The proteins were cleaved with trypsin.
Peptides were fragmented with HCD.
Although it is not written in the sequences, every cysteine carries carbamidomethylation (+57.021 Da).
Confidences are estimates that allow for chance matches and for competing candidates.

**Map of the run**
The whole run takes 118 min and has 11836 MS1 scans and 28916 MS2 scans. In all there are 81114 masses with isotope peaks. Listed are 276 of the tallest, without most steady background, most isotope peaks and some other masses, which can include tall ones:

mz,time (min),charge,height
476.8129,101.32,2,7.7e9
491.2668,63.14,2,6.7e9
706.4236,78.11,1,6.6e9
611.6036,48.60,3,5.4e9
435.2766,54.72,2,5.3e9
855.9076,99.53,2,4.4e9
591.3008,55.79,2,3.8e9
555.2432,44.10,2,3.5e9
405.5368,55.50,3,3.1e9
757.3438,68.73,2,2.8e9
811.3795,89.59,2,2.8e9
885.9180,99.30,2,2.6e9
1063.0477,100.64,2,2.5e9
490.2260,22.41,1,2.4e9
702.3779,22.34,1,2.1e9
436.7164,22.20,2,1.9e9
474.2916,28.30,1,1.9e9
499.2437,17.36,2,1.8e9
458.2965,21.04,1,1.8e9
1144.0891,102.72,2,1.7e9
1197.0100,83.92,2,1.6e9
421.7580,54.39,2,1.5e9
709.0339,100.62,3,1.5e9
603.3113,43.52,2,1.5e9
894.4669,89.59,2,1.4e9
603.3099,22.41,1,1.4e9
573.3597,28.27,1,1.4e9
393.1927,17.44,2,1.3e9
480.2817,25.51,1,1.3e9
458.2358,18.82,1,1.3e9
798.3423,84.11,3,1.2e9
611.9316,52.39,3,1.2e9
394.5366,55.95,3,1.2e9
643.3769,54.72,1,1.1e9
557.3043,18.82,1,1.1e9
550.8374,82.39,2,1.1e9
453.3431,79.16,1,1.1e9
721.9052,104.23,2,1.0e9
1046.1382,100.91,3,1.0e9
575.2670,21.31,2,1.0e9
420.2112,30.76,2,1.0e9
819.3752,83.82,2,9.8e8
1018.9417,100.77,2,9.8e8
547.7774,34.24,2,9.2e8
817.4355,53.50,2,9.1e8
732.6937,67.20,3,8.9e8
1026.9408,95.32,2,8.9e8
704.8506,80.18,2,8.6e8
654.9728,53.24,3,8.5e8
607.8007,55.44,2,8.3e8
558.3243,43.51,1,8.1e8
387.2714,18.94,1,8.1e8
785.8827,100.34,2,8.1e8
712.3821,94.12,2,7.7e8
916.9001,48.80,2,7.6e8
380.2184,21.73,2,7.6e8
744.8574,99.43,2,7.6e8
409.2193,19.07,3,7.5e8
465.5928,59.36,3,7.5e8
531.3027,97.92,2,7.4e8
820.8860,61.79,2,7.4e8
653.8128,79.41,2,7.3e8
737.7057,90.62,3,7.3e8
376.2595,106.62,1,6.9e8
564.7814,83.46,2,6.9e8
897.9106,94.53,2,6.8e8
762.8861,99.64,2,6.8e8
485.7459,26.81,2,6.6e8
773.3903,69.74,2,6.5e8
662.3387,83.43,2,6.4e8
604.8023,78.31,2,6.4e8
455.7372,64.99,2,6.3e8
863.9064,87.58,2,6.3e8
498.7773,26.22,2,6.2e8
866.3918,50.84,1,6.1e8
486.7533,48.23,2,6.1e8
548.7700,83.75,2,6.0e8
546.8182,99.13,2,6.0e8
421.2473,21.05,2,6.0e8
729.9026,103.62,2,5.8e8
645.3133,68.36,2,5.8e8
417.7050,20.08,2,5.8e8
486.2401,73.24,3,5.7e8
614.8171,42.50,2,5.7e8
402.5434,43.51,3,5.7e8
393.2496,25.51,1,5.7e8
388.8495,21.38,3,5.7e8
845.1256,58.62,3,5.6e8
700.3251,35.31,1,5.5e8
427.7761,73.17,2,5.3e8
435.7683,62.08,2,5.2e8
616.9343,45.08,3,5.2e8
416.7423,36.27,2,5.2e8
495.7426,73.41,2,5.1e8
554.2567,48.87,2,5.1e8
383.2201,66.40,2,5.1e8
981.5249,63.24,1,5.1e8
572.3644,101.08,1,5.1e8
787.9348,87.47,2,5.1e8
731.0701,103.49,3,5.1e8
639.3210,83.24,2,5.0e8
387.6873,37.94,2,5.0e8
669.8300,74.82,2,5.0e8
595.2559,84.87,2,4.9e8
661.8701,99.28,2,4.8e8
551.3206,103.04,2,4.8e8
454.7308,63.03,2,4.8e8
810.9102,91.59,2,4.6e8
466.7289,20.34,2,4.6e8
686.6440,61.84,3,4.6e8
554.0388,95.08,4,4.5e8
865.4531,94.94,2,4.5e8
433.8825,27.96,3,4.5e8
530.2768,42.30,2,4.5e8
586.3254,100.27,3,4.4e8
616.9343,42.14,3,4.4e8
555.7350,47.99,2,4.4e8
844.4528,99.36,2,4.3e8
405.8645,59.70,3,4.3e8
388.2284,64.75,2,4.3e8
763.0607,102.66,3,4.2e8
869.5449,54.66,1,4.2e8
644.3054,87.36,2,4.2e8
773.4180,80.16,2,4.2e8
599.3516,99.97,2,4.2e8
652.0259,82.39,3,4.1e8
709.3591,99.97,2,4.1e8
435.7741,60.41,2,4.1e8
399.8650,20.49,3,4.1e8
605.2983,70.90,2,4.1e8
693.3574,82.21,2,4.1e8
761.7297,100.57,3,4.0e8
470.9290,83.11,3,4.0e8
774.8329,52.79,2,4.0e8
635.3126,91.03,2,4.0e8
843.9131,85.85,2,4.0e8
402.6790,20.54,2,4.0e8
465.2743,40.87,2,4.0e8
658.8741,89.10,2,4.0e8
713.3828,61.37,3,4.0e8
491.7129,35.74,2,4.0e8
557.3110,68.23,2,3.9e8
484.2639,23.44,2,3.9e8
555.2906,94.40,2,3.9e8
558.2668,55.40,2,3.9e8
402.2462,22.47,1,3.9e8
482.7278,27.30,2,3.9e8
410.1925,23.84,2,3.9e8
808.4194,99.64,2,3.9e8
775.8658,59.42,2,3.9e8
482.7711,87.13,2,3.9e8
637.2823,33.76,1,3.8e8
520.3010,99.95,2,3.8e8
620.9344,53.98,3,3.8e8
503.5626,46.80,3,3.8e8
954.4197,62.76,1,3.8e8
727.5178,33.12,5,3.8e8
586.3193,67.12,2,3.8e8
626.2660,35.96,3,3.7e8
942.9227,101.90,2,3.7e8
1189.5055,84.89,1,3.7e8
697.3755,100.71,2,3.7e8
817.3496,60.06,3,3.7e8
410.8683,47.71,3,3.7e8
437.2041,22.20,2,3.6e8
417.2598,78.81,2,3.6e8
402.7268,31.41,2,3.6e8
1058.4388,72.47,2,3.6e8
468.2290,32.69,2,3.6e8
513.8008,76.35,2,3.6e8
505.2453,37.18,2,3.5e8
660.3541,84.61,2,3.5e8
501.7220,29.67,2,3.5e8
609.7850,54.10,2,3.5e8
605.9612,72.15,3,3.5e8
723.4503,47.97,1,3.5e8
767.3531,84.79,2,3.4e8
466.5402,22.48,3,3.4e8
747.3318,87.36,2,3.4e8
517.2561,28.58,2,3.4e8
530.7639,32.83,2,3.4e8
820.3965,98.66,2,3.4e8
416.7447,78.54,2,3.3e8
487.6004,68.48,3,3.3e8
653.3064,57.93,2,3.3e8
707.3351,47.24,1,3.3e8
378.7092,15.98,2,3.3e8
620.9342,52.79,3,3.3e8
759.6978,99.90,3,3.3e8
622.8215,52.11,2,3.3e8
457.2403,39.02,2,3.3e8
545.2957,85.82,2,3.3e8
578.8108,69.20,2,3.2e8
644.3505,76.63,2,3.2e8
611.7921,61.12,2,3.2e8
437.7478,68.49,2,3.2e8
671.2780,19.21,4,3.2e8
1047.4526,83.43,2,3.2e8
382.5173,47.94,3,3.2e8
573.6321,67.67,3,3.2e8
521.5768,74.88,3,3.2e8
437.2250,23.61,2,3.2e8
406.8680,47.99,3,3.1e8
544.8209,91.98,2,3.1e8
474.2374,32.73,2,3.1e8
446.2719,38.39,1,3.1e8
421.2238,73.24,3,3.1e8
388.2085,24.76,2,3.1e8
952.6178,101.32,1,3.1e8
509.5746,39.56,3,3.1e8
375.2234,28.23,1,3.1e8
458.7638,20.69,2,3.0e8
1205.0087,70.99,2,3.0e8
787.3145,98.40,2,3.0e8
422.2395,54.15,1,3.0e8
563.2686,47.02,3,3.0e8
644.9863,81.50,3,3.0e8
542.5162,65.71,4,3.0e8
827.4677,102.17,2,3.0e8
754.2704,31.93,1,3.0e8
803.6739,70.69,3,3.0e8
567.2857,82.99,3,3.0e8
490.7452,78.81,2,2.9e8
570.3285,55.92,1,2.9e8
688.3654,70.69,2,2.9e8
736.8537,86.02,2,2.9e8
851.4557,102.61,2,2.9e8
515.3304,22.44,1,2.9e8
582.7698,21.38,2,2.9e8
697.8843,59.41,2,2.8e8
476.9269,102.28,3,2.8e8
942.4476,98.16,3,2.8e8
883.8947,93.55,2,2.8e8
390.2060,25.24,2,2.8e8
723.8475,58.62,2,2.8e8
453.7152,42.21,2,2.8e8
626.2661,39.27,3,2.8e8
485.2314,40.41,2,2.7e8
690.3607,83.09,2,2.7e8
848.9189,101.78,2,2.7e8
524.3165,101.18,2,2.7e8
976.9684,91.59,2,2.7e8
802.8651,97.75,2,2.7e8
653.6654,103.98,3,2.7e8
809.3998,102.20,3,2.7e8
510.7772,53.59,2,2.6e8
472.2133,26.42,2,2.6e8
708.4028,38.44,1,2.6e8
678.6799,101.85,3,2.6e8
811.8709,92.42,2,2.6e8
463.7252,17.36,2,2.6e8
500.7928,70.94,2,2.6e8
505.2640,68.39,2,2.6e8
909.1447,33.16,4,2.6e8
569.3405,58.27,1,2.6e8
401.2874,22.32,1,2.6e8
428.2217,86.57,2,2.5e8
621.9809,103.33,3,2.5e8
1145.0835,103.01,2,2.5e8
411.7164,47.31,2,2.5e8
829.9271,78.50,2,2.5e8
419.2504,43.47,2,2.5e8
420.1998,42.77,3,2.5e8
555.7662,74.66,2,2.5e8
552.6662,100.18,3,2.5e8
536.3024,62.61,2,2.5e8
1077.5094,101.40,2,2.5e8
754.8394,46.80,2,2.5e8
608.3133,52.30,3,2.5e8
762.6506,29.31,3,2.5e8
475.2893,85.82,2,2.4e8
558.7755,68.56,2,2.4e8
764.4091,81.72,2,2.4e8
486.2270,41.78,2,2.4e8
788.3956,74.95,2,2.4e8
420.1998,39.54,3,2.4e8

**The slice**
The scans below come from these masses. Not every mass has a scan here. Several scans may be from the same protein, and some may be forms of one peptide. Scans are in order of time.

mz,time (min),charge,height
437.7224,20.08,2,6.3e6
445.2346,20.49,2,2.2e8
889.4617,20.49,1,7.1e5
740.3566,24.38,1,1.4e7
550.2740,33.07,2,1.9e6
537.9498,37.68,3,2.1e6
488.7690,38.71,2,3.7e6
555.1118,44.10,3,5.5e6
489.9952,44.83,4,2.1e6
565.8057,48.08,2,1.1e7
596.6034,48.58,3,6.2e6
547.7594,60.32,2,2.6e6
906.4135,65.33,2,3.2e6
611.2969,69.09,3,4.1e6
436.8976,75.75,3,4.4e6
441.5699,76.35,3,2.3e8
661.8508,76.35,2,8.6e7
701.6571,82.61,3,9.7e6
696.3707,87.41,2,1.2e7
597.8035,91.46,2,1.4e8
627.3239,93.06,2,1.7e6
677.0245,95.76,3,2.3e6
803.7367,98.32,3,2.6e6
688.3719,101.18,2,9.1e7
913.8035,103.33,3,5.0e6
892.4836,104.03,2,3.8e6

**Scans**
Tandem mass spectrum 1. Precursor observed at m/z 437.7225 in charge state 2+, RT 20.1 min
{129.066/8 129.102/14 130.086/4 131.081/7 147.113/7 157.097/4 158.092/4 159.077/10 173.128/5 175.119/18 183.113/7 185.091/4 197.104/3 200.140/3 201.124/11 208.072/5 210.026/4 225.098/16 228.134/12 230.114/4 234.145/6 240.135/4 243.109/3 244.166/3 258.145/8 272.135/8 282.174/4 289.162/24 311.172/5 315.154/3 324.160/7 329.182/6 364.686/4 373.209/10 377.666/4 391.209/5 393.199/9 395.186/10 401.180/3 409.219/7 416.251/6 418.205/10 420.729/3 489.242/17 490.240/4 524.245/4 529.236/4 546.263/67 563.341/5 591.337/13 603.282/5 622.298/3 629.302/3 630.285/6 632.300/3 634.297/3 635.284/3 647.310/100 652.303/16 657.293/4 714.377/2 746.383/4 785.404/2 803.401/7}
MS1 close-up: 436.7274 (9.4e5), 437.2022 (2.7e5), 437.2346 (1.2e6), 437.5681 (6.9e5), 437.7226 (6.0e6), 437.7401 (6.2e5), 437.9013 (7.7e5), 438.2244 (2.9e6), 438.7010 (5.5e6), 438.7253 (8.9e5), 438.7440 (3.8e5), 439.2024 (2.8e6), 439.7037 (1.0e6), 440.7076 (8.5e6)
Interpretation: AGVTGAENR (almost certain, 99%)
Peak identities: 129.066 -> b2, 129.102 -> internal GV-CO, 131.081 -> internal TG-CO, 157.097 -> internal GV, 158.092 -> y1-NH3, 159.077 -> internal TG, 173.128 -> internal VT-CO, 175.119 -> y1, 183.113 -> internal VT-H2O, 200.140 -> a3, 201.124 -> internal VT, 228.134 -> b3, 230.114 -> internal TGA, 240.135 -> internal GVT-H2O, 258.145 -> internal GVT, 272.135 -> y2-NH3, 289.162 -> y2, 311.172 -> b4-H2O, 315.154 -> y6-H2O 2+, 324.160 -> y6 2+, 329.182 -> b4, 364.686 -> y7-H2O 2+, 393.199 -> y8-H2O 2+, 401.180 -> y3-NH3, 418.205 -> y3, 489.242 -> y4, 529.236 -> y5-NH3, 546.263 -> y5, 629.302 -> y6-H2O, 630.285 -> y6-NH3, 647.310 -> y6, 746.383 -> y7, 803.401 -> y8

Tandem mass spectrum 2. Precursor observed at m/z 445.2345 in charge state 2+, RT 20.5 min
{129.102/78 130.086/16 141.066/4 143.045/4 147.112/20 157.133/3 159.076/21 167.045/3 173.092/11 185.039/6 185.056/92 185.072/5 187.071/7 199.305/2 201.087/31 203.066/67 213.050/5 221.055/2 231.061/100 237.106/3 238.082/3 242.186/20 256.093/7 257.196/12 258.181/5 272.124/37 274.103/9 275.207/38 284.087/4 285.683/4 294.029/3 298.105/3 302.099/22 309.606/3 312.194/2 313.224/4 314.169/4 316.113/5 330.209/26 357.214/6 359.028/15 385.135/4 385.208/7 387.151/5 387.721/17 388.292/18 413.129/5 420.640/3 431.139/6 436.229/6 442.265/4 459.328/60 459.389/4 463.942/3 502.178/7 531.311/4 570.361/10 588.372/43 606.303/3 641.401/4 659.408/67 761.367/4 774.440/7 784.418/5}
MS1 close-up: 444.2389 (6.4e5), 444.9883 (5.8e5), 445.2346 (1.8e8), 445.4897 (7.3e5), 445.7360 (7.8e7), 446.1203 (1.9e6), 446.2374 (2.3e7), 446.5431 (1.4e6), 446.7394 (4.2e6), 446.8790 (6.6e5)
Interpretation: DDAEALKK (almost certain, 99%)
Peak identities: 129.102 -> y1-H2O, 130.086 -> y1-NH3, 147.112 -> y1, 159.076 -> internal DA-CO, 173.092 -> internal AE-CO, 187.071 -> internal DA, 201.087 -> internal AE, 203.066 -> a2, 213.050 -> b2-H2O, 231.061 -> b2, 242.186 -> internal LK, 257.196 -> y2-H2O, 258.181 -> y2-NH3, 272.124 -> internal AEA, 274.103 -> a3, 275.207 -> y2, 284.087 -> b3-H2O, 285.683 -> y5-H2O 2+, 298.105 -> internal DAE-H2O, 302.099 -> b3, 313.224 -> internal ALK, 314.169 -> internal EAL, 316.113 -> internal DAE, 330.209 -> y6 2+, 385.208 -> internal AEAL, 387.151 -> internal DAEA, 387.721 -> y7 2+, 388.292 -> y3, 413.129 -> b4-H2O, 431.139 -> b4, 436.229 -> precursor-H2O 2+, 442.265 -> internal EALK, 459.328 -> y4, 502.178 -> b5, 570.361 -> y5-H2O, 588.372 -> y5, 641.401 -> y6-H2O, 659.408 -> y6, 774.440 -> y7

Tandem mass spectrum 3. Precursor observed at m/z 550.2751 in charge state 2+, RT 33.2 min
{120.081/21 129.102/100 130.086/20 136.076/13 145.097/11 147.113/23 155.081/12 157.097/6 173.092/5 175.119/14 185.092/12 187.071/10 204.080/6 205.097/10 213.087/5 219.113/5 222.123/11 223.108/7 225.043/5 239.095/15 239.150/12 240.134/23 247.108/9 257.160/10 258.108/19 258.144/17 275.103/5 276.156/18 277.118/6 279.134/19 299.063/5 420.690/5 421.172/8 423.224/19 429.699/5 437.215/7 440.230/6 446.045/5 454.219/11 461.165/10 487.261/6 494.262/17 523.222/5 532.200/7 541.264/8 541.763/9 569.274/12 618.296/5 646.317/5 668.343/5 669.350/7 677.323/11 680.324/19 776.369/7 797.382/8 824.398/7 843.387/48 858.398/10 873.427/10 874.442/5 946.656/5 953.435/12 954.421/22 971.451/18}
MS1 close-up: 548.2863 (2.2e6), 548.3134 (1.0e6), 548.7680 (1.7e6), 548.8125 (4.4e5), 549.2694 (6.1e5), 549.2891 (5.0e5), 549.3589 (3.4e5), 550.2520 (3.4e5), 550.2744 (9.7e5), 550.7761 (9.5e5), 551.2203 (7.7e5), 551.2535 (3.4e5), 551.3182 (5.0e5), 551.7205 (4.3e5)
Interpretation: unidentified

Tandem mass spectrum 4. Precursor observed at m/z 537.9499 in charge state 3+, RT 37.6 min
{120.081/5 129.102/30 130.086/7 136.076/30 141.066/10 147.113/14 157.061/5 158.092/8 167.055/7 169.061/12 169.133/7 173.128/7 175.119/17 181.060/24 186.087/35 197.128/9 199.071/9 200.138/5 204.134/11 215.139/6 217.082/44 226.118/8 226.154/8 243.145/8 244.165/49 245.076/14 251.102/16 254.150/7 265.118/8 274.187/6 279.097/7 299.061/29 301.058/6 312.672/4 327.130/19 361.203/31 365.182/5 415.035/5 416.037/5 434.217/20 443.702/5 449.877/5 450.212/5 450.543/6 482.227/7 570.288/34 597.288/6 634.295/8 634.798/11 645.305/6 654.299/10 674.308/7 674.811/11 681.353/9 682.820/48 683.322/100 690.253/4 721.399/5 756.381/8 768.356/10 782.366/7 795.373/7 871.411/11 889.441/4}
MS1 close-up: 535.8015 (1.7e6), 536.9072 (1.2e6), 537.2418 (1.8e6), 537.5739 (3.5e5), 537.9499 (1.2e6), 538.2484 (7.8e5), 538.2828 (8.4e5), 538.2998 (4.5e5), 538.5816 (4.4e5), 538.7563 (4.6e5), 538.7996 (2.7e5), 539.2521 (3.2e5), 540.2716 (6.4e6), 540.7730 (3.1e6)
Interpretation: ANITVNKN(deam)SVPNDPK (more likely than not, 80%); else ANITVN(deam)KNSVPNDPK (less likely, 10%)
The peaks do not settle the modification site.
Peak identities (first sequence): 129.102 -> y1-H2O, 130.086 -> y1-NH3, 147.113 -> y1, 158.092 -> a2, 169.061 -> b2-NH3, 186.087 -> b2, 226.154 -> y2-H2O, 244.165 -> y2, 570.288 -> y5, 756.381 -> y7, 871.411 -> y8

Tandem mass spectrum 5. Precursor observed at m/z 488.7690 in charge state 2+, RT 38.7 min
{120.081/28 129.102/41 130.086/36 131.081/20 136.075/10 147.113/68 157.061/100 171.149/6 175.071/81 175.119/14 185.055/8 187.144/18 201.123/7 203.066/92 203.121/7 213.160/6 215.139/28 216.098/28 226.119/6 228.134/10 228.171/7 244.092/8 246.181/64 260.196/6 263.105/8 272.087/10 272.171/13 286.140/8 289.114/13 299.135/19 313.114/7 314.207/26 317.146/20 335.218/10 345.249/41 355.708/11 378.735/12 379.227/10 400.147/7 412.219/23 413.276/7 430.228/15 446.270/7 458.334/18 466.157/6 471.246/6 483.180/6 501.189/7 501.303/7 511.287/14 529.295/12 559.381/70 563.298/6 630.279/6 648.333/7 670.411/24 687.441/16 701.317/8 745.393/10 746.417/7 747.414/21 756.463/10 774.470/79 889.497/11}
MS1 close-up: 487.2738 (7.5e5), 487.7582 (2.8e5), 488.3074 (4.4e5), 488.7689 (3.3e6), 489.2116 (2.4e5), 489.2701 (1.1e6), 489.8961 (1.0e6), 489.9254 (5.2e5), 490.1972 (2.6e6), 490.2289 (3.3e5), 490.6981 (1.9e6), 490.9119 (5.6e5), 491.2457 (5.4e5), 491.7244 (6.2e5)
Interpretation: SDSQTLVVK (almost certain, 99%)
Peak identities: 129.102 -> y1-H2O, 130.086 -> y1-NH3, 147.113 -> y1, 175.071 -> a2, 185.055 -> b2-H2O, 187.144 -> internal TL-CO, 203.066 -> b2, 213.160 -> internal LV, 215.139 -> internal TL, 216.098 -> internal SQ, 228.171 -> y2-H2O, 246.181 -> y2, 272.087 -> b3-H2O, 299.135 -> internal SQT-H2O, 314.207 -> internal TLV, 317.146 -> internal SQT, 335.218 -> y6-H2O 2+, 345.249 -> y3, 378.735 -> y7-H2O 2+, 379.227 -> y7-NH3 2+, 400.147 -> b4-H2O, 413.276 -> internal TLVV, 430.228 -> internal SQTL, 458.334 -> y4, 501.189 -> b5-H2O, 559.381 -> y5, 670.411 -> y6-NH3, 687.441 -> y6, 756.463 -> y7-H2O, 774.470 -> y7, 889.497 -> y8

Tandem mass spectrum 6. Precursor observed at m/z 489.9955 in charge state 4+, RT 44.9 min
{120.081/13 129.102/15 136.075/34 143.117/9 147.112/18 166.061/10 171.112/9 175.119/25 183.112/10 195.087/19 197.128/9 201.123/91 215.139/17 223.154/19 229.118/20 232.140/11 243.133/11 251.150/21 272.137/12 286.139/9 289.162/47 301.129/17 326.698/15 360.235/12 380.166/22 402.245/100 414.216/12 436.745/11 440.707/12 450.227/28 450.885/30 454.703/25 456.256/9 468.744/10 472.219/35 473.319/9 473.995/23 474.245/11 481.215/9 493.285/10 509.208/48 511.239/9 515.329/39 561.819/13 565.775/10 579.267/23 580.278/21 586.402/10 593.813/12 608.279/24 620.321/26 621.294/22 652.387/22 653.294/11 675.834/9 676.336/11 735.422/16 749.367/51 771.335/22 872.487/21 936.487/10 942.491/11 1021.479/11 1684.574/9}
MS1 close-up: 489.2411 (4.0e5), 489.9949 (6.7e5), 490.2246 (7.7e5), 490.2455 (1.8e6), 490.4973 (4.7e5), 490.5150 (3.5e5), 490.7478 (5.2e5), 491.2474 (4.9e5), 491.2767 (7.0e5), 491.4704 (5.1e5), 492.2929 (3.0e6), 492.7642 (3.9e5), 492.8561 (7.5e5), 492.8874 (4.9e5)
Interpretation: HGGQEVYHIHM(ox)HLLGGR (almost certain, 99%)
Peak identities: 136.075 -> imm(Y), 143.117 -> internal LG-CO, 171.112 -> internal LG, 175.119 -> y1, 195.087 -> b2, 201.123 -> internal EV-CO, 223.154 -> internal HI-CO, 229.118 -> internal EV, 232.140 -> y2, 251.150 -> internal HI, 272.137 -> y3-NH3, 289.162 -> y3, 301.129 -> internal YH, 326.698 -> y6 2+, 380.166 -> b4, 402.245 -> y4, 436.745 -> y8-CH4SO 2+, 454.703 -> b8 2+, 468.744 -> y8 2+, 473.995 -> precursor-CH4SO 4+, 474.245 -> precursor-CH4SO 4+ iso1, 481.215 -> a5, 509.208 -> b5, 511.239 -> b9 2+, 515.329 -> y5, 561.819 -> y10-CH4SO 2+, 580.278 -> a6, 593.813 -> y10 2+, 608.279 -> b6, 652.387 -> y6, 653.294 -> b11 2+, 735.422 -> y7-CH4SO, 771.335 -> b7, 872.487 -> y8-CH4SO, 936.487 -> y8, 1021.479 -> b9

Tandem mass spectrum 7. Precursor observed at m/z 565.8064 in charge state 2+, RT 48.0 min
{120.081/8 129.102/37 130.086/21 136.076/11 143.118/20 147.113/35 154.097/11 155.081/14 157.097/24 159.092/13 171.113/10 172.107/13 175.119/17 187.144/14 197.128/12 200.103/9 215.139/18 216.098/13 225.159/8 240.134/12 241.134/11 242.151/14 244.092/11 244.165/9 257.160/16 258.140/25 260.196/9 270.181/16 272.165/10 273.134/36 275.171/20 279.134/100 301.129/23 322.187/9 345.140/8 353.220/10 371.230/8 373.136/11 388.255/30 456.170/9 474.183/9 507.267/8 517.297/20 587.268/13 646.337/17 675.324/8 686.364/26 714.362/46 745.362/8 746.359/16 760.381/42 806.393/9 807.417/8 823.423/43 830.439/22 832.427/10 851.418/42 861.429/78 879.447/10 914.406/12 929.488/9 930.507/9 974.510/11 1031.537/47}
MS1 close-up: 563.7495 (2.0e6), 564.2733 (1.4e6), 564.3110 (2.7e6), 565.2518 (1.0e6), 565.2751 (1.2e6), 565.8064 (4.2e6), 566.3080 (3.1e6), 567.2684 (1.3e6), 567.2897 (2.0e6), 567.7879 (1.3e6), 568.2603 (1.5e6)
Interpretation: not identified

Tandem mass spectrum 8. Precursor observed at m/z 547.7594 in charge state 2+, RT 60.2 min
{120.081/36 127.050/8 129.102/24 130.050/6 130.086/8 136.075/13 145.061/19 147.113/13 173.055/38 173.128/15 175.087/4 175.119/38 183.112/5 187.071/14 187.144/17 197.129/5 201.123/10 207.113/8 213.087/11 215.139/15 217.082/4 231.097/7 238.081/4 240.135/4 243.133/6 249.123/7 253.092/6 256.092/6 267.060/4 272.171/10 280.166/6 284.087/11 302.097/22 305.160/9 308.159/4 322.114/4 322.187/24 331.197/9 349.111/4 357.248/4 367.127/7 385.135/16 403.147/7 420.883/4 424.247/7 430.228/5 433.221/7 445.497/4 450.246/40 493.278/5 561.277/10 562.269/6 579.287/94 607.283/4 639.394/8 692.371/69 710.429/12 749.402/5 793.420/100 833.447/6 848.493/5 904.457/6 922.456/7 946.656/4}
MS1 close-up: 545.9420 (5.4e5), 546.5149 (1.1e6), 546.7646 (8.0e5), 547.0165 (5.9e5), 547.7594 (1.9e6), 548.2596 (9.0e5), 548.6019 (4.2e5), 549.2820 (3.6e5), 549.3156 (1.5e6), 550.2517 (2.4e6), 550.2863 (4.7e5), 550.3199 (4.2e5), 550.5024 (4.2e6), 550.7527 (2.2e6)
Interpretation: DGETLEQFR (almost certain, 99%)
Peak identities: 120.081 -> imm(F), 145.061 -> a2, 173.055 -> b2, 175.119 -> y1, 187.071 -> internal GE, 187.144 -> internal TL-CO, 197.129 -> internal TL-H2O, 213.087 -> internal ET-H2O, 215.139 -> internal TL, 231.097 -> internal ET, 243.133 -> internal LE, 284.087 -> b3-H2O, 302.097 -> b3, 305.160 -> y2-NH3, 322.187 -> y2, 385.135 -> b4-H2O, 403.147 -> b4, 433.221 -> y3-NH3, 450.246 -> y3, 561.277 -> y4-H2O, 579.287 -> y4, 692.371 -> y5, 793.420 -> y6, 904.457 -> y7-H2O, 922.456 -> y7

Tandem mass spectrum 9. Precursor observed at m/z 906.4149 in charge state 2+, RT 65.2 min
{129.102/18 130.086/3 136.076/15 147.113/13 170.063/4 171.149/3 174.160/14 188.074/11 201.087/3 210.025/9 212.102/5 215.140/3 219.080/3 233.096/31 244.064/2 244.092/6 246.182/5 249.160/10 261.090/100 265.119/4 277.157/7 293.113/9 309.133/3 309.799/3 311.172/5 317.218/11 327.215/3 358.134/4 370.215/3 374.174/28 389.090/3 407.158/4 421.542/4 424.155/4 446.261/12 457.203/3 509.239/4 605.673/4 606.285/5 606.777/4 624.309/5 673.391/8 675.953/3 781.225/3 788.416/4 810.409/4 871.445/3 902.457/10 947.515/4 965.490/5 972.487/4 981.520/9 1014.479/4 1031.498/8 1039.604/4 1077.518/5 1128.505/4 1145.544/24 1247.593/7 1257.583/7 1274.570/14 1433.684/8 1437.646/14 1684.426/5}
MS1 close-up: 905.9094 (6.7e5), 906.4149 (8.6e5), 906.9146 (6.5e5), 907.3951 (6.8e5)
Interpretation: MEIYENENDQVDAIK isolated at M+1 (almost certain, 99%)
Peak identities: 129.102 -> y1-H2O, 130.086 -> y1-NH3, 136.076 -> imm(Y), 147.113 -> y1, 233.096 -> a2, 244.092 -> internal EN, 249.160 -> internal IY-CO, 261.090 -> b2, 265.119 -> internal YE-CO, 277.157 -> internal IY, 293.113 -> internal YE, 358.134 -> internal NEN, 374.174 -> b3, 407.158 -> internal YEN, 446.261 -> y4, 457.203 -> internal NDQV, 673.391 -> y6, 788.416 -> y7, 902.457 -> y8, 1014.479 -> y9-NH3, 1031.498 -> y9, 1145.544 -> y10, 1437.646 -> y12

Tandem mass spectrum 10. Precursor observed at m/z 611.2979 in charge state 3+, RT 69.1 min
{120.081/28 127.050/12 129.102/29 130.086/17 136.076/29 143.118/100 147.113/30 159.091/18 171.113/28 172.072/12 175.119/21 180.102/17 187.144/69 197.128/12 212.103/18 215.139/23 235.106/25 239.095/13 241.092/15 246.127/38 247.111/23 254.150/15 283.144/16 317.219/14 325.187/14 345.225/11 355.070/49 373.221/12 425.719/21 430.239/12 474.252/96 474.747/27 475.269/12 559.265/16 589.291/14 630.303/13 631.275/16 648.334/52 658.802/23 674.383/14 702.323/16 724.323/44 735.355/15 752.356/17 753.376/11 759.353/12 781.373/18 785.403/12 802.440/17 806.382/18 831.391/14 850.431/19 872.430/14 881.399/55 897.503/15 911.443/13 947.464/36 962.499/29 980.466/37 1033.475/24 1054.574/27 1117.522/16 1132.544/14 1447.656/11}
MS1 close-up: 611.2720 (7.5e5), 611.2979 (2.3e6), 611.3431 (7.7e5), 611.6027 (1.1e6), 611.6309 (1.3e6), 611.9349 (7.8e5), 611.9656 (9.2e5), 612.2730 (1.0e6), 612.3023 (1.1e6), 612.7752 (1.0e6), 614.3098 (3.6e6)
Interpretation: GITINT(fo)SHVEYDTPTR (about even, 50%); else GITINTS(fo)HVEYDTPTR (about even, 40%)
The peaks do not settle the modification site.
Peak identities (first sequence): 136.076 -> imm(Y), 143.118 -> a2, 171.113 -> b2, 175.119 -> y1, 254.150 -> b3-H2O, 373.221 -> y3, 559.265 -> y9 2+, 589.291 -> y5, 724.323 -> y12 2+, 752.356 -> y6, 831.391 -> y14 2+, 881.399 -> y7, 980.466 -> y8, 1117.522 -> y9, 1447.656 -> y12

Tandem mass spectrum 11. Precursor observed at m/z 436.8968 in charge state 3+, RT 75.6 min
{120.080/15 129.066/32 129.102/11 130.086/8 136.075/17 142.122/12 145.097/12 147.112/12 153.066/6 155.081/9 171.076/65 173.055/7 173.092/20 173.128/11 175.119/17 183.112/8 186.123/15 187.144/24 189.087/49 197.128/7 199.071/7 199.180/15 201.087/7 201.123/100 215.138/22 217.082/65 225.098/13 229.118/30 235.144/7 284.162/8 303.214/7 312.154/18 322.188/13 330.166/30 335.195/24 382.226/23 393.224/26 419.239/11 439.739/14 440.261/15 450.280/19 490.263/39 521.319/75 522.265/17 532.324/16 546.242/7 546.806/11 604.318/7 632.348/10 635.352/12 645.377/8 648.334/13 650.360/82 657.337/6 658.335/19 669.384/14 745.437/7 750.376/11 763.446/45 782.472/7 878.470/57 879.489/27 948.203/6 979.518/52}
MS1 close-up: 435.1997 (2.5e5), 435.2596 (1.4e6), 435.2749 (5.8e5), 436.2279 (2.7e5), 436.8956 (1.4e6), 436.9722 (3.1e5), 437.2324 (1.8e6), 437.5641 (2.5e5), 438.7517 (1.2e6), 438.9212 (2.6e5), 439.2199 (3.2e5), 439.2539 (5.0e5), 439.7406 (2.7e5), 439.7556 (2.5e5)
Interpretation: TDITDLEAFRK (almost certain, 99%)
Peak identities: 120.080 -> imm(F), 129.102 -> y1-H2O, 130.086 -> y1-NH3, 147.112 -> y1, 173.092 -> internal EA-CO, 187.144 -> internal IT-CO, 189.087 -> a2, 197.128 -> internal IT-H2O, 199.071 -> b2-H2O, 201.087 -> internal EA, 201.123 -> internal DI-CO, 215.138 -> internal IT, 217.082 -> b2, 229.118 -> internal DI, 303.214 -> y2, 312.154 -> b3-H2O, 330.166 -> b3, 382.226 -> y6 2+, 439.739 -> y7 2+, 450.280 -> y3, 490.263 -> y8 2+, 521.319 -> y4, 546.242 -> b5, 546.806 -> y9 2+, 604.318 -> y10 2+, 632.348 -> y5-H2O, 650.360 -> y5, 745.437 -> y6-H2O, 763.446 -> y6, 878.470 -> y7, 979.518 -> y8

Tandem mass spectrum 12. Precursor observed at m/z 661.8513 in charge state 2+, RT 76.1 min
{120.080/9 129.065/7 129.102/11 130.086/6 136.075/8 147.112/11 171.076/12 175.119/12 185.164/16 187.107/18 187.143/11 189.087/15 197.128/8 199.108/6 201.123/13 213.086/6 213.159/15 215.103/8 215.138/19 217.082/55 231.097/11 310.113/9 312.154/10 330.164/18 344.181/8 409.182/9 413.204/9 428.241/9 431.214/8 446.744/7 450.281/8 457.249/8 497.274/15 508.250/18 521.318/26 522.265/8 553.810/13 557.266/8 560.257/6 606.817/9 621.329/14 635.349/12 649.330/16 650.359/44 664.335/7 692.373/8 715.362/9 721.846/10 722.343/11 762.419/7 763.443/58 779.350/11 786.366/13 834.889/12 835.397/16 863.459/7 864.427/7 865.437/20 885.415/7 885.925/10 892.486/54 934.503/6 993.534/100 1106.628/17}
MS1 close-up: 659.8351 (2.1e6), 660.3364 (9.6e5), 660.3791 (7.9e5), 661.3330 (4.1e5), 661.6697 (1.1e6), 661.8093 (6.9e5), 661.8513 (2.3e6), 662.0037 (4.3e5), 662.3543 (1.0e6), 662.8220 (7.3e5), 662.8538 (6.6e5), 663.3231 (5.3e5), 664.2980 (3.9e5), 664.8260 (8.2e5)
Interpretation: not identified

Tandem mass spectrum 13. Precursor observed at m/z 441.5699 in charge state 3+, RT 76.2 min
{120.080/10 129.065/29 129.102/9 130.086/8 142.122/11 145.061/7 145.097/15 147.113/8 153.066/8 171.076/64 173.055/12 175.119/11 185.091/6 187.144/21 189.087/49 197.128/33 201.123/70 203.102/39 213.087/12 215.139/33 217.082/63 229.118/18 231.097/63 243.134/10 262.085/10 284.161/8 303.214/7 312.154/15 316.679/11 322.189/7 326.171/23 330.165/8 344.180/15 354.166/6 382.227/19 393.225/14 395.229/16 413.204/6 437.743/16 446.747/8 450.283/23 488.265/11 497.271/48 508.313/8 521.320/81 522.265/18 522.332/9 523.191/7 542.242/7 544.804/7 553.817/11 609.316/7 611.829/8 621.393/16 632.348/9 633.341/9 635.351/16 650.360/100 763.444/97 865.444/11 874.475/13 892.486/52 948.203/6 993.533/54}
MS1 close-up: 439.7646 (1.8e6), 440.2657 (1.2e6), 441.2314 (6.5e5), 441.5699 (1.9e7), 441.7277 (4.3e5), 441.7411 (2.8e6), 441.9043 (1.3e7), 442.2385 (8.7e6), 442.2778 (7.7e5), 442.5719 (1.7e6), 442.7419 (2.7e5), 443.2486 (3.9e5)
Interpretation: unassigned

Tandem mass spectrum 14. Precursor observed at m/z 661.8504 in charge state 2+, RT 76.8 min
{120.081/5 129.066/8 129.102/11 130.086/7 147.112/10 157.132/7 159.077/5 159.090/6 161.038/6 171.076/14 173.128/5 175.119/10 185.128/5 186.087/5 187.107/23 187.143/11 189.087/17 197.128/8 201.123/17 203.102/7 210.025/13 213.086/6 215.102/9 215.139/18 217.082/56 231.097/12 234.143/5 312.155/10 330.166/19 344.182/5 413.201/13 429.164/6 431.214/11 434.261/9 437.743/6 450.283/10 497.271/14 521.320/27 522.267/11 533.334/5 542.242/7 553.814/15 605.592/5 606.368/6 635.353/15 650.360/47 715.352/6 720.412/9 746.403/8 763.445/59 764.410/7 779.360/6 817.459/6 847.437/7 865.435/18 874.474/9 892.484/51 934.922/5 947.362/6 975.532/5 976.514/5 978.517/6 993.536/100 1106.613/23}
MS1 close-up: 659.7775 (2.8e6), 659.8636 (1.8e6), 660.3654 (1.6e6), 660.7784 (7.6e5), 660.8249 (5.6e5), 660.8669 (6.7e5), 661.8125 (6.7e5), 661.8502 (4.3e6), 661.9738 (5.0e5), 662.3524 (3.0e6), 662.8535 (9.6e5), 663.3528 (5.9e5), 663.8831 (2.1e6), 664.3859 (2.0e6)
Interpretation: no confident match

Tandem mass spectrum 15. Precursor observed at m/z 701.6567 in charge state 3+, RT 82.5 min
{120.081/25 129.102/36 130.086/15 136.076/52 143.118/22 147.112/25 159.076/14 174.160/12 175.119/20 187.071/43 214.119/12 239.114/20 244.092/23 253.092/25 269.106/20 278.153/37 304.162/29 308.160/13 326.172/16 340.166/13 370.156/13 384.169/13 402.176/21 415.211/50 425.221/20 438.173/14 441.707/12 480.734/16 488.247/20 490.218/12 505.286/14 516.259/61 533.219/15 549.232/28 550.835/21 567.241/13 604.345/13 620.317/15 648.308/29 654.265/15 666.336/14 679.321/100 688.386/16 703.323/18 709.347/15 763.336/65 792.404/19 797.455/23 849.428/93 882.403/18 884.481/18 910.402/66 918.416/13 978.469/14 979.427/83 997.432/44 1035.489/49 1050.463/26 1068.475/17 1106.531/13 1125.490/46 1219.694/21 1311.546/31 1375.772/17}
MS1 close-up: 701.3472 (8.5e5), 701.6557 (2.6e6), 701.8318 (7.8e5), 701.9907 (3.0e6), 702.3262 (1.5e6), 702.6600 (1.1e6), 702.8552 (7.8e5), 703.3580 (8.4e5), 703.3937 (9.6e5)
Interpretation: (pyro)-QTLGQHDFSAGEGLYTHMK (almost certain, 99%)
Peak identities: 120.081 -> imm(F), 129.102 -> y1-H2O, 130.086 -> y1-NH3, 136.076 -> imm(Y), 147.112 -> y1, 159.076 -> internal SA, 187.071 -> internal GE, 239.114 -> internal TH, 244.092 -> internal GEG, 253.092 -> internal HD, 269.106 -> internal HM, 278.153 -> y2, 308.160 -> b3-H2O, 326.172 -> b3, 340.166 -> y5 2+, 370.156 -> internal THM, 402.176 -> internal YTH, 415.211 -> y3, 425.221 -> y7 2+, 438.173 -> internal GQHD, 480.734 -> y8-H2O 2+, 490.218 -> b9-H2O 2+, 516.259 -> y4, 533.219 -> internal YTHM, 620.317 -> a6, 648.308 -> b6, 679.321 -> y5, 763.336 -> b7, 792.404 -> y6, 849.428 -> y7, 882.403 -> a8, 910.402 -> b8, 978.469 -> y8, 979.427 -> b9-H2O, 997.432 -> b9, 1035.489 -> y9, 1050.463 -> b10-H2O, 1068.475 -> b10, 1106.531 -> y10, 1125.490 -> b11, 1311.546 -> b13

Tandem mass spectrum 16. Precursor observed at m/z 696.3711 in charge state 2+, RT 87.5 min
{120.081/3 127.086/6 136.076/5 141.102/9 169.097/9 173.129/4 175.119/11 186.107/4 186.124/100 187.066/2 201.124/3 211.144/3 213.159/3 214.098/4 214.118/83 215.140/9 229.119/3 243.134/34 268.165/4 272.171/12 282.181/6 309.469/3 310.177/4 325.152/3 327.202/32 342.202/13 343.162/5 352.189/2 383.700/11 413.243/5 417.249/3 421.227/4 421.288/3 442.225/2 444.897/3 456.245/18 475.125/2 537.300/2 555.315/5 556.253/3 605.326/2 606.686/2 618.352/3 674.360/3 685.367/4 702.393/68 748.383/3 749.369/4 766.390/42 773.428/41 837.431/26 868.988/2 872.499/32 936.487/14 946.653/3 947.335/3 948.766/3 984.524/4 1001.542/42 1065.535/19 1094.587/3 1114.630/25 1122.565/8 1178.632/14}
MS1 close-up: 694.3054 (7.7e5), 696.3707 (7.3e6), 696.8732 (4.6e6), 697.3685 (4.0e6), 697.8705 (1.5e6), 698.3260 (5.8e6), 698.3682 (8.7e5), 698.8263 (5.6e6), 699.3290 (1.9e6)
Interpretation: NVIEVAPLAYM(ox)R (almost certain, 99%)
Peak identities: 136.076 -> imm(Y), 141.102 -> internal AP-CO, 169.097 -> internal AP, 175.119 -> y1, 186.124 -> a2, 201.124 -> internal EV-CO, 211.144 -> internal PL, 213.159 -> internal VI, 214.118 -> b2, 215.140 -> internal IE-CO, 229.119 -> internal EV, 243.134 -> internal IE, 268.165 -> internal VAP, 282.181 -> internal APL, 310.177 -> b3-NH3, 327.202 -> b3, 342.202 -> internal VIE, 383.700 -> y6 2+, 456.245 -> b4, 537.300 -> b5-H2O, 555.315 -> b5, 556.253 -> y4, 702.393 -> y6-CH4SO, 749.369 -> y6-NH3, 766.390 -> y6, 773.428 -> y7-CH4SO, 837.431 -> y7, 872.499 -> y8-CH4SO, 936.487 -> y8, 1001.542 -> y9-CH4SO, 1065.535 -> y9, 1114.630 -> y10-CH4SO, 1178.632 -> y10

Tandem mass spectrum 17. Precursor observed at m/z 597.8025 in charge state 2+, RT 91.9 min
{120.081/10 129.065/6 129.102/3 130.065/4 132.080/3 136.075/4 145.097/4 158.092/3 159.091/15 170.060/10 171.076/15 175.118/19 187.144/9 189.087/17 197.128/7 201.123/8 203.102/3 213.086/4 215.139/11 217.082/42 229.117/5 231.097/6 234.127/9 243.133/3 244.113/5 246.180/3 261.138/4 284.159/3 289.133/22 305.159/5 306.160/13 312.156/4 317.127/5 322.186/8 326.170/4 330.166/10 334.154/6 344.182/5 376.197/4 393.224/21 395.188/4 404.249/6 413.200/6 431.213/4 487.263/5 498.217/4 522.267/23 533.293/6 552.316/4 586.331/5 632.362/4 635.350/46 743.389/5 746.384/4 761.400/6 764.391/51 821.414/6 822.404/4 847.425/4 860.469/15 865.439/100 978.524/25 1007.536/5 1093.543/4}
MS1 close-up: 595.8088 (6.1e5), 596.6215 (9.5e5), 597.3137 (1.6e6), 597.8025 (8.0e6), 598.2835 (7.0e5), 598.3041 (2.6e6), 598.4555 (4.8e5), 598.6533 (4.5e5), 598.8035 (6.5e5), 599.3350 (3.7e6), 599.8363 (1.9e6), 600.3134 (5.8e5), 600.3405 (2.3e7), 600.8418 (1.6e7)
Interpretation: unknown

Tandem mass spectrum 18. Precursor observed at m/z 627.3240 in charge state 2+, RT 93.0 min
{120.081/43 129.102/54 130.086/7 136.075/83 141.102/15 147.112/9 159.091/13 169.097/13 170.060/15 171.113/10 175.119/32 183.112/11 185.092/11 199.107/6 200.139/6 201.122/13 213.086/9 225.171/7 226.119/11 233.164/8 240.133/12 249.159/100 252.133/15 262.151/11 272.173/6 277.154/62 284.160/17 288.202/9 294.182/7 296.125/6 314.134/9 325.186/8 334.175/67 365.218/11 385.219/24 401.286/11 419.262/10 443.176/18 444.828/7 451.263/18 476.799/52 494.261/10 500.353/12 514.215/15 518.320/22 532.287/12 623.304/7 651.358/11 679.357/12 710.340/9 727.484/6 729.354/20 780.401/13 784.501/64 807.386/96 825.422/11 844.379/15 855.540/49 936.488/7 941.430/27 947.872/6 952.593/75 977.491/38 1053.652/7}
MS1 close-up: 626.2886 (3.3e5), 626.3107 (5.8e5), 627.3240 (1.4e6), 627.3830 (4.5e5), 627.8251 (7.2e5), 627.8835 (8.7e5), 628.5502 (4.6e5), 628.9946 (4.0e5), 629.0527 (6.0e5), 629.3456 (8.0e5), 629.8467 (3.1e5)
Interpretation: YLGLPSEEAFK (almost certain, 99%)
Peak identities: 120.081 -> imm(F), 129.102 -> y1-H2O, 130.086 -> y1-NH3, 136.075 -> imm(Y), 147.112 -> y1, 249.159 -> a2, 277.154 -> b2, 294.182 -> y2, 296.125 -> internal PSE-H2O, 314.134 -> internal PSE, 334.175 -> b3, 365.218 -> y3, 443.176 -> internal PSEE, 494.261 -> y4, 514.215 -> internal PSEEA, 623.304 -> y5, 710.340 -> y6, 807.386 -> y7, 977.491 -> y9

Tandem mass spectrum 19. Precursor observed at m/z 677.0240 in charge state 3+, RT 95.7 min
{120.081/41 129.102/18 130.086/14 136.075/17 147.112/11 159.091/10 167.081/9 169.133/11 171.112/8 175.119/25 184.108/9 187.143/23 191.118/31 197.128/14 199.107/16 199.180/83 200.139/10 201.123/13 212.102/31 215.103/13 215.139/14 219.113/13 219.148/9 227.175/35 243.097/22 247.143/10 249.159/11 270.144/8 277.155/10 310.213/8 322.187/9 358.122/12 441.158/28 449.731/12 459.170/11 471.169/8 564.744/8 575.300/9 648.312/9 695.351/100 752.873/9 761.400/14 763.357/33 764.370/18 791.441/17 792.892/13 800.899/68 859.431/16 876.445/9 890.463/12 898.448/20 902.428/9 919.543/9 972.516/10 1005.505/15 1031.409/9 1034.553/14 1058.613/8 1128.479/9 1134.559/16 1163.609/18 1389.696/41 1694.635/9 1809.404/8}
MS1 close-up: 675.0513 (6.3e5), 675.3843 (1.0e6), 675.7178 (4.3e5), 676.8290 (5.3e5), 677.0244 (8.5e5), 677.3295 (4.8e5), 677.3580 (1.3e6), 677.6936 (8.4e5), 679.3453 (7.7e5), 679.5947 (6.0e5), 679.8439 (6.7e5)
Interpretation: LLTTPNPEEDKDLQLFR (almost certain, 99%)
Peak identities: 120.081 -> imm(F), 171.112 -> internal TP-CO, 175.119 -> y1, 184.108 -> internal PN-CO, 187.143 -> internal LT-CO, 197.128 -> internal LT-H2O, 199.107 -> internal TP, 199.180 -> a2, 212.102 -> internal PN, 215.139 -> internal LT, 227.175 -> b2, 310.213 -> b3-H2O, 322.187 -> y2, 471.169 -> internal PEED, 695.351 -> y11 2+, 791.441 -> y6, 800.899 -> y13 2+, 919.543 -> y7, 1034.553 -> y8, 1163.609 -> y9, 1389.696 -> y11

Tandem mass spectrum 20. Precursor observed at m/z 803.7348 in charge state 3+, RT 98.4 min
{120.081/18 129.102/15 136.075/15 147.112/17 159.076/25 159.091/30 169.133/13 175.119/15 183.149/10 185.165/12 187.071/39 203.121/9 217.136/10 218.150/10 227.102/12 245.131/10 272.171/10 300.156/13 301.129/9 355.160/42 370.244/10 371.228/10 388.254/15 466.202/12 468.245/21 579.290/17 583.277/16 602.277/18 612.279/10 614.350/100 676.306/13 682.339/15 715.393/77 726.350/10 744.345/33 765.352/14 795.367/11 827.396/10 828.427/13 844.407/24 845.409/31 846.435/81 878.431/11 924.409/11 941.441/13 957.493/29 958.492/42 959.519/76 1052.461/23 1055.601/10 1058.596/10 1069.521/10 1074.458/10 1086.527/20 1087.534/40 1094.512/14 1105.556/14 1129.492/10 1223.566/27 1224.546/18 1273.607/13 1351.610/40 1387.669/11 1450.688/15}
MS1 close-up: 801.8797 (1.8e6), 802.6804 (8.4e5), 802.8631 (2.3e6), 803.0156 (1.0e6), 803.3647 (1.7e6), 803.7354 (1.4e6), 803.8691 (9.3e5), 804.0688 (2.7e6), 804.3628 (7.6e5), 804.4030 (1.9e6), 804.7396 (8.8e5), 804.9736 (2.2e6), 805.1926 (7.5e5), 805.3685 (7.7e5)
Interpretation: DALNN(deam)VHITDEQVLMTPEQLK (about even, 50%); else DALN(deam)NVHITDEQVLMTPEQLK (about even, 50%)
The peaks do not settle the modification site.
Peak identities (first sequence): 129.102 -> y1-H2O, 147.112 -> y1, 159.076 -> a2, 187.071 -> b2, 217.136 -> internal LM-CO, 227.102 -> internal PE, 245.131 -> internal LM, 300.156 -> b3, 355.160 -> internal PEQ, 370.244 -> y3-H2O, 371.228 -> y3-NH3, 388.254 -> y3, 466.202 -> internal NN(deam)VH, 468.245 -> internal PEQL, 612.279 -> b11 2+, 614.350 -> y5, 676.306 -> b12 2+, 715.393 -> y6, 765.352 -> b7, 828.427 -> y7-H2O, 846.435 -> y7, 878.431 -> b8, 959.519 -> y8, 1058.596 -> y9, 1094.512 -> b10, 1223.566 -> b11, 1351.610 -> b12, 1450.688 -> b13

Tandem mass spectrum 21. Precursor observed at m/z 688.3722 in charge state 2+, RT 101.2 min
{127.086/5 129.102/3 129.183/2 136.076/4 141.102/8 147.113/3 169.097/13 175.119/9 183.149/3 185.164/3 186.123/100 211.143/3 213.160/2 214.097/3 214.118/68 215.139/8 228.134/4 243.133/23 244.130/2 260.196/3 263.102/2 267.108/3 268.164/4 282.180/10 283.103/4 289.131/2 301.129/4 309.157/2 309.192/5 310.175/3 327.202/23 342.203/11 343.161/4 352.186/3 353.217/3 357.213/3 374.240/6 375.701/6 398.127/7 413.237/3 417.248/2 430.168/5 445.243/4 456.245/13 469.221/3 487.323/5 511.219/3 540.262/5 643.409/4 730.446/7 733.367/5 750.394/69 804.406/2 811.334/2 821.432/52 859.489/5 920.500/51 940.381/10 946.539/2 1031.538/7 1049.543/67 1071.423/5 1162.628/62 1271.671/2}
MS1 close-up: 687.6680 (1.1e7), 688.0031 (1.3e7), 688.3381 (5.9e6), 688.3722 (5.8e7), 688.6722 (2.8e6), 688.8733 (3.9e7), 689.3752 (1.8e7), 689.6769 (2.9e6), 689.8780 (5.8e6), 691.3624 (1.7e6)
Against scan 16, this peptide measures about 16.00 Da lighter. Recurring here: scan 16's b2, b3, b4 and y1. Moved by the same mass, divided by the ion's charge: that scan's y4 to 540.262, y6 to 750.394, y6 2+ to 375.701, y7 to 821.432, y8 to 920.500.
Interpretation: NVIEVAPLAYMR (almost certain, 99%)
Peak identities: 136.076 -> imm(Y), 141.102 -> internal AP-CO, 169.097 -> internal AP, 175.119 -> y1, 183.149 -> internal PL-CO, 185.164 -> internal VI-CO, 186.123 -> a2, 211.143 -> internal PL, 213.160 -> internal VI, 214.118 -> b2, 215.139 -> internal IE-CO, 243.133 -> internal IE, 268.164 -> internal VAP, 282.180 -> internal APL, 289.131 -> y2-NH3, 309.192 -> b3-H2O, 310.175 -> b3-NH3, 327.202 -> b3, 342.203 -> internal VIE, 353.217 -> internal APLA, 375.701 -> y6 2+, 413.237 -> internal IEVA, 445.243 -> internal PLAY, 456.245 -> b4, 469.221 -> y3, 540.262 -> y4, 733.367 -> y6-NH3, 750.394 -> y6, 804.406 -> y7-NH3, 821.432 -> y7, 920.500 -> y8, 1031.538 -> y9-H2O, 1049.543 -> y9, 1162.628 -> y10

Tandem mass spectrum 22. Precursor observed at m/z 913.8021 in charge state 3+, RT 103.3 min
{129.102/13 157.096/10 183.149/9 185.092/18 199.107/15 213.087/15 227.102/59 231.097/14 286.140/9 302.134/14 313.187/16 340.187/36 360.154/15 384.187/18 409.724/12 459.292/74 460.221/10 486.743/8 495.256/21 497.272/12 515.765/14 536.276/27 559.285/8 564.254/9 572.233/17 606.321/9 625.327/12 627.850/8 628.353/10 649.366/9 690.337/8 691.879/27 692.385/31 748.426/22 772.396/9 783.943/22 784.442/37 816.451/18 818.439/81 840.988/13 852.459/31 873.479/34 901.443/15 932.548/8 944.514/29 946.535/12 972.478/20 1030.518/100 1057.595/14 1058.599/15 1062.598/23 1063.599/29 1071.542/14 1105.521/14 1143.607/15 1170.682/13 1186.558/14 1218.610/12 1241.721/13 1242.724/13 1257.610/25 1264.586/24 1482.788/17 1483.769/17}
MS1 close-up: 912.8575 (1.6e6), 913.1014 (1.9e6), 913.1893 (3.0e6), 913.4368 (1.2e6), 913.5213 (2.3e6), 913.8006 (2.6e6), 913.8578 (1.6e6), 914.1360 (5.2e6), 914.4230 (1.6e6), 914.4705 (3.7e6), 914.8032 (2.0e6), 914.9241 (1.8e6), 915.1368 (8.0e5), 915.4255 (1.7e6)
Interpretation: SPAGAIQFEAVDAPEIIPDPFDPSKK (more likely than not, 80%); else PSAGAIQFEAVDAPEIIPDPFDPSKK (less likely, 20%)
Two adjacent residues could be the other way round.
Peak identities (first sequence): 129.102 -> y1-H2O, 157.096 -> a2, 185.092 -> b2, 286.140 -> internal AVD, 313.187 -> internal AIQ, 340.187 -> internal PEI, 360.154 -> internal DPF, 384.187 -> b5, 409.724 -> y7 2+, 459.292 -> y4, 497.272 -> b6, 515.765 -> y9 2+, 572.233 -> internal PDPFD, 625.327 -> b7, 772.396 -> b8, 818.439 -> y7, 901.443 -> b9, 972.478 -> b10, 1030.518 -> y9, 1071.542 -> b11, 1143.607 -> y10, 1257.610 -> b13, 1482.788 -> y13

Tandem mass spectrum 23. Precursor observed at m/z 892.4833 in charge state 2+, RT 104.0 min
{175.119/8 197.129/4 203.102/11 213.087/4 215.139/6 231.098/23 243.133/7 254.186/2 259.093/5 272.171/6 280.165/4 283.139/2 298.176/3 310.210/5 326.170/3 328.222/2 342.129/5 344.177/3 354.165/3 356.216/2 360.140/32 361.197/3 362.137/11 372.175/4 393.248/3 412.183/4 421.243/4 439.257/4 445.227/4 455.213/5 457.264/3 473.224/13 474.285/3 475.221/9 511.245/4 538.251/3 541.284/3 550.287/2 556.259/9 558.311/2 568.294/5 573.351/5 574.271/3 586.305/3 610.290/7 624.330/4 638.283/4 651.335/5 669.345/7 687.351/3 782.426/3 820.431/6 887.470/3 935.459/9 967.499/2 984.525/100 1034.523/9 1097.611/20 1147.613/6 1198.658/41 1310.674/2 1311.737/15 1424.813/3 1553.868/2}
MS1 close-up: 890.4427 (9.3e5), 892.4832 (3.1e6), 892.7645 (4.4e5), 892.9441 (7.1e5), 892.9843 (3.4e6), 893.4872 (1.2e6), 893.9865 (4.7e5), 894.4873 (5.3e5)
Interpretation: unknown

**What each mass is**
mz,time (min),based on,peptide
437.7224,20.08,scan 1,AGVTGAENR
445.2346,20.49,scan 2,DDAEALKK
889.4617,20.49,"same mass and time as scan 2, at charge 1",DDAEALKK
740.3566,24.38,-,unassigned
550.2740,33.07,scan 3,unassigned
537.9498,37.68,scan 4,ANITVNKN(deam)SVPNDPK (site uncertain)
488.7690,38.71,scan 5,SDSQTLVVK
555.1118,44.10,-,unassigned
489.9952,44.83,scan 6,HGGQEVYHIHM(ox)HLLGGR
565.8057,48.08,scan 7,unassigned
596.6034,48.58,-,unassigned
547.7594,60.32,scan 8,DGETLEQFR
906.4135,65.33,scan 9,MEIYENENDQVDAIK isolated at M+1
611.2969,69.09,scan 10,GITINT(fo)SHVEYDTPTR (site uncertain)
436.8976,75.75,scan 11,TDITDLEAFRK
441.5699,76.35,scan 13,unassigned
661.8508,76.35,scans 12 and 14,unassigned
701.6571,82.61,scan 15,(pyro)-QTLGQHDFSAGEGLYTHMK
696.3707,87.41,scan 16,NVIEVAPLAYM(ox)R
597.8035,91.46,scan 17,unassigned
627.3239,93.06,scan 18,YLGLPSEEAFK
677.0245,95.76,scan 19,LLTTPNPEEDKDLQLFR
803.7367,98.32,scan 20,DALNN(deam)VHITDEQVLMTPEQLK (site uncertain)
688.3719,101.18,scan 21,NVIEVAPLAYMR
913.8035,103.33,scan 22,SPAGAIQFEAVDAPEIIPDPFDPSKK (uncertain)
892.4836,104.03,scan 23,unassigned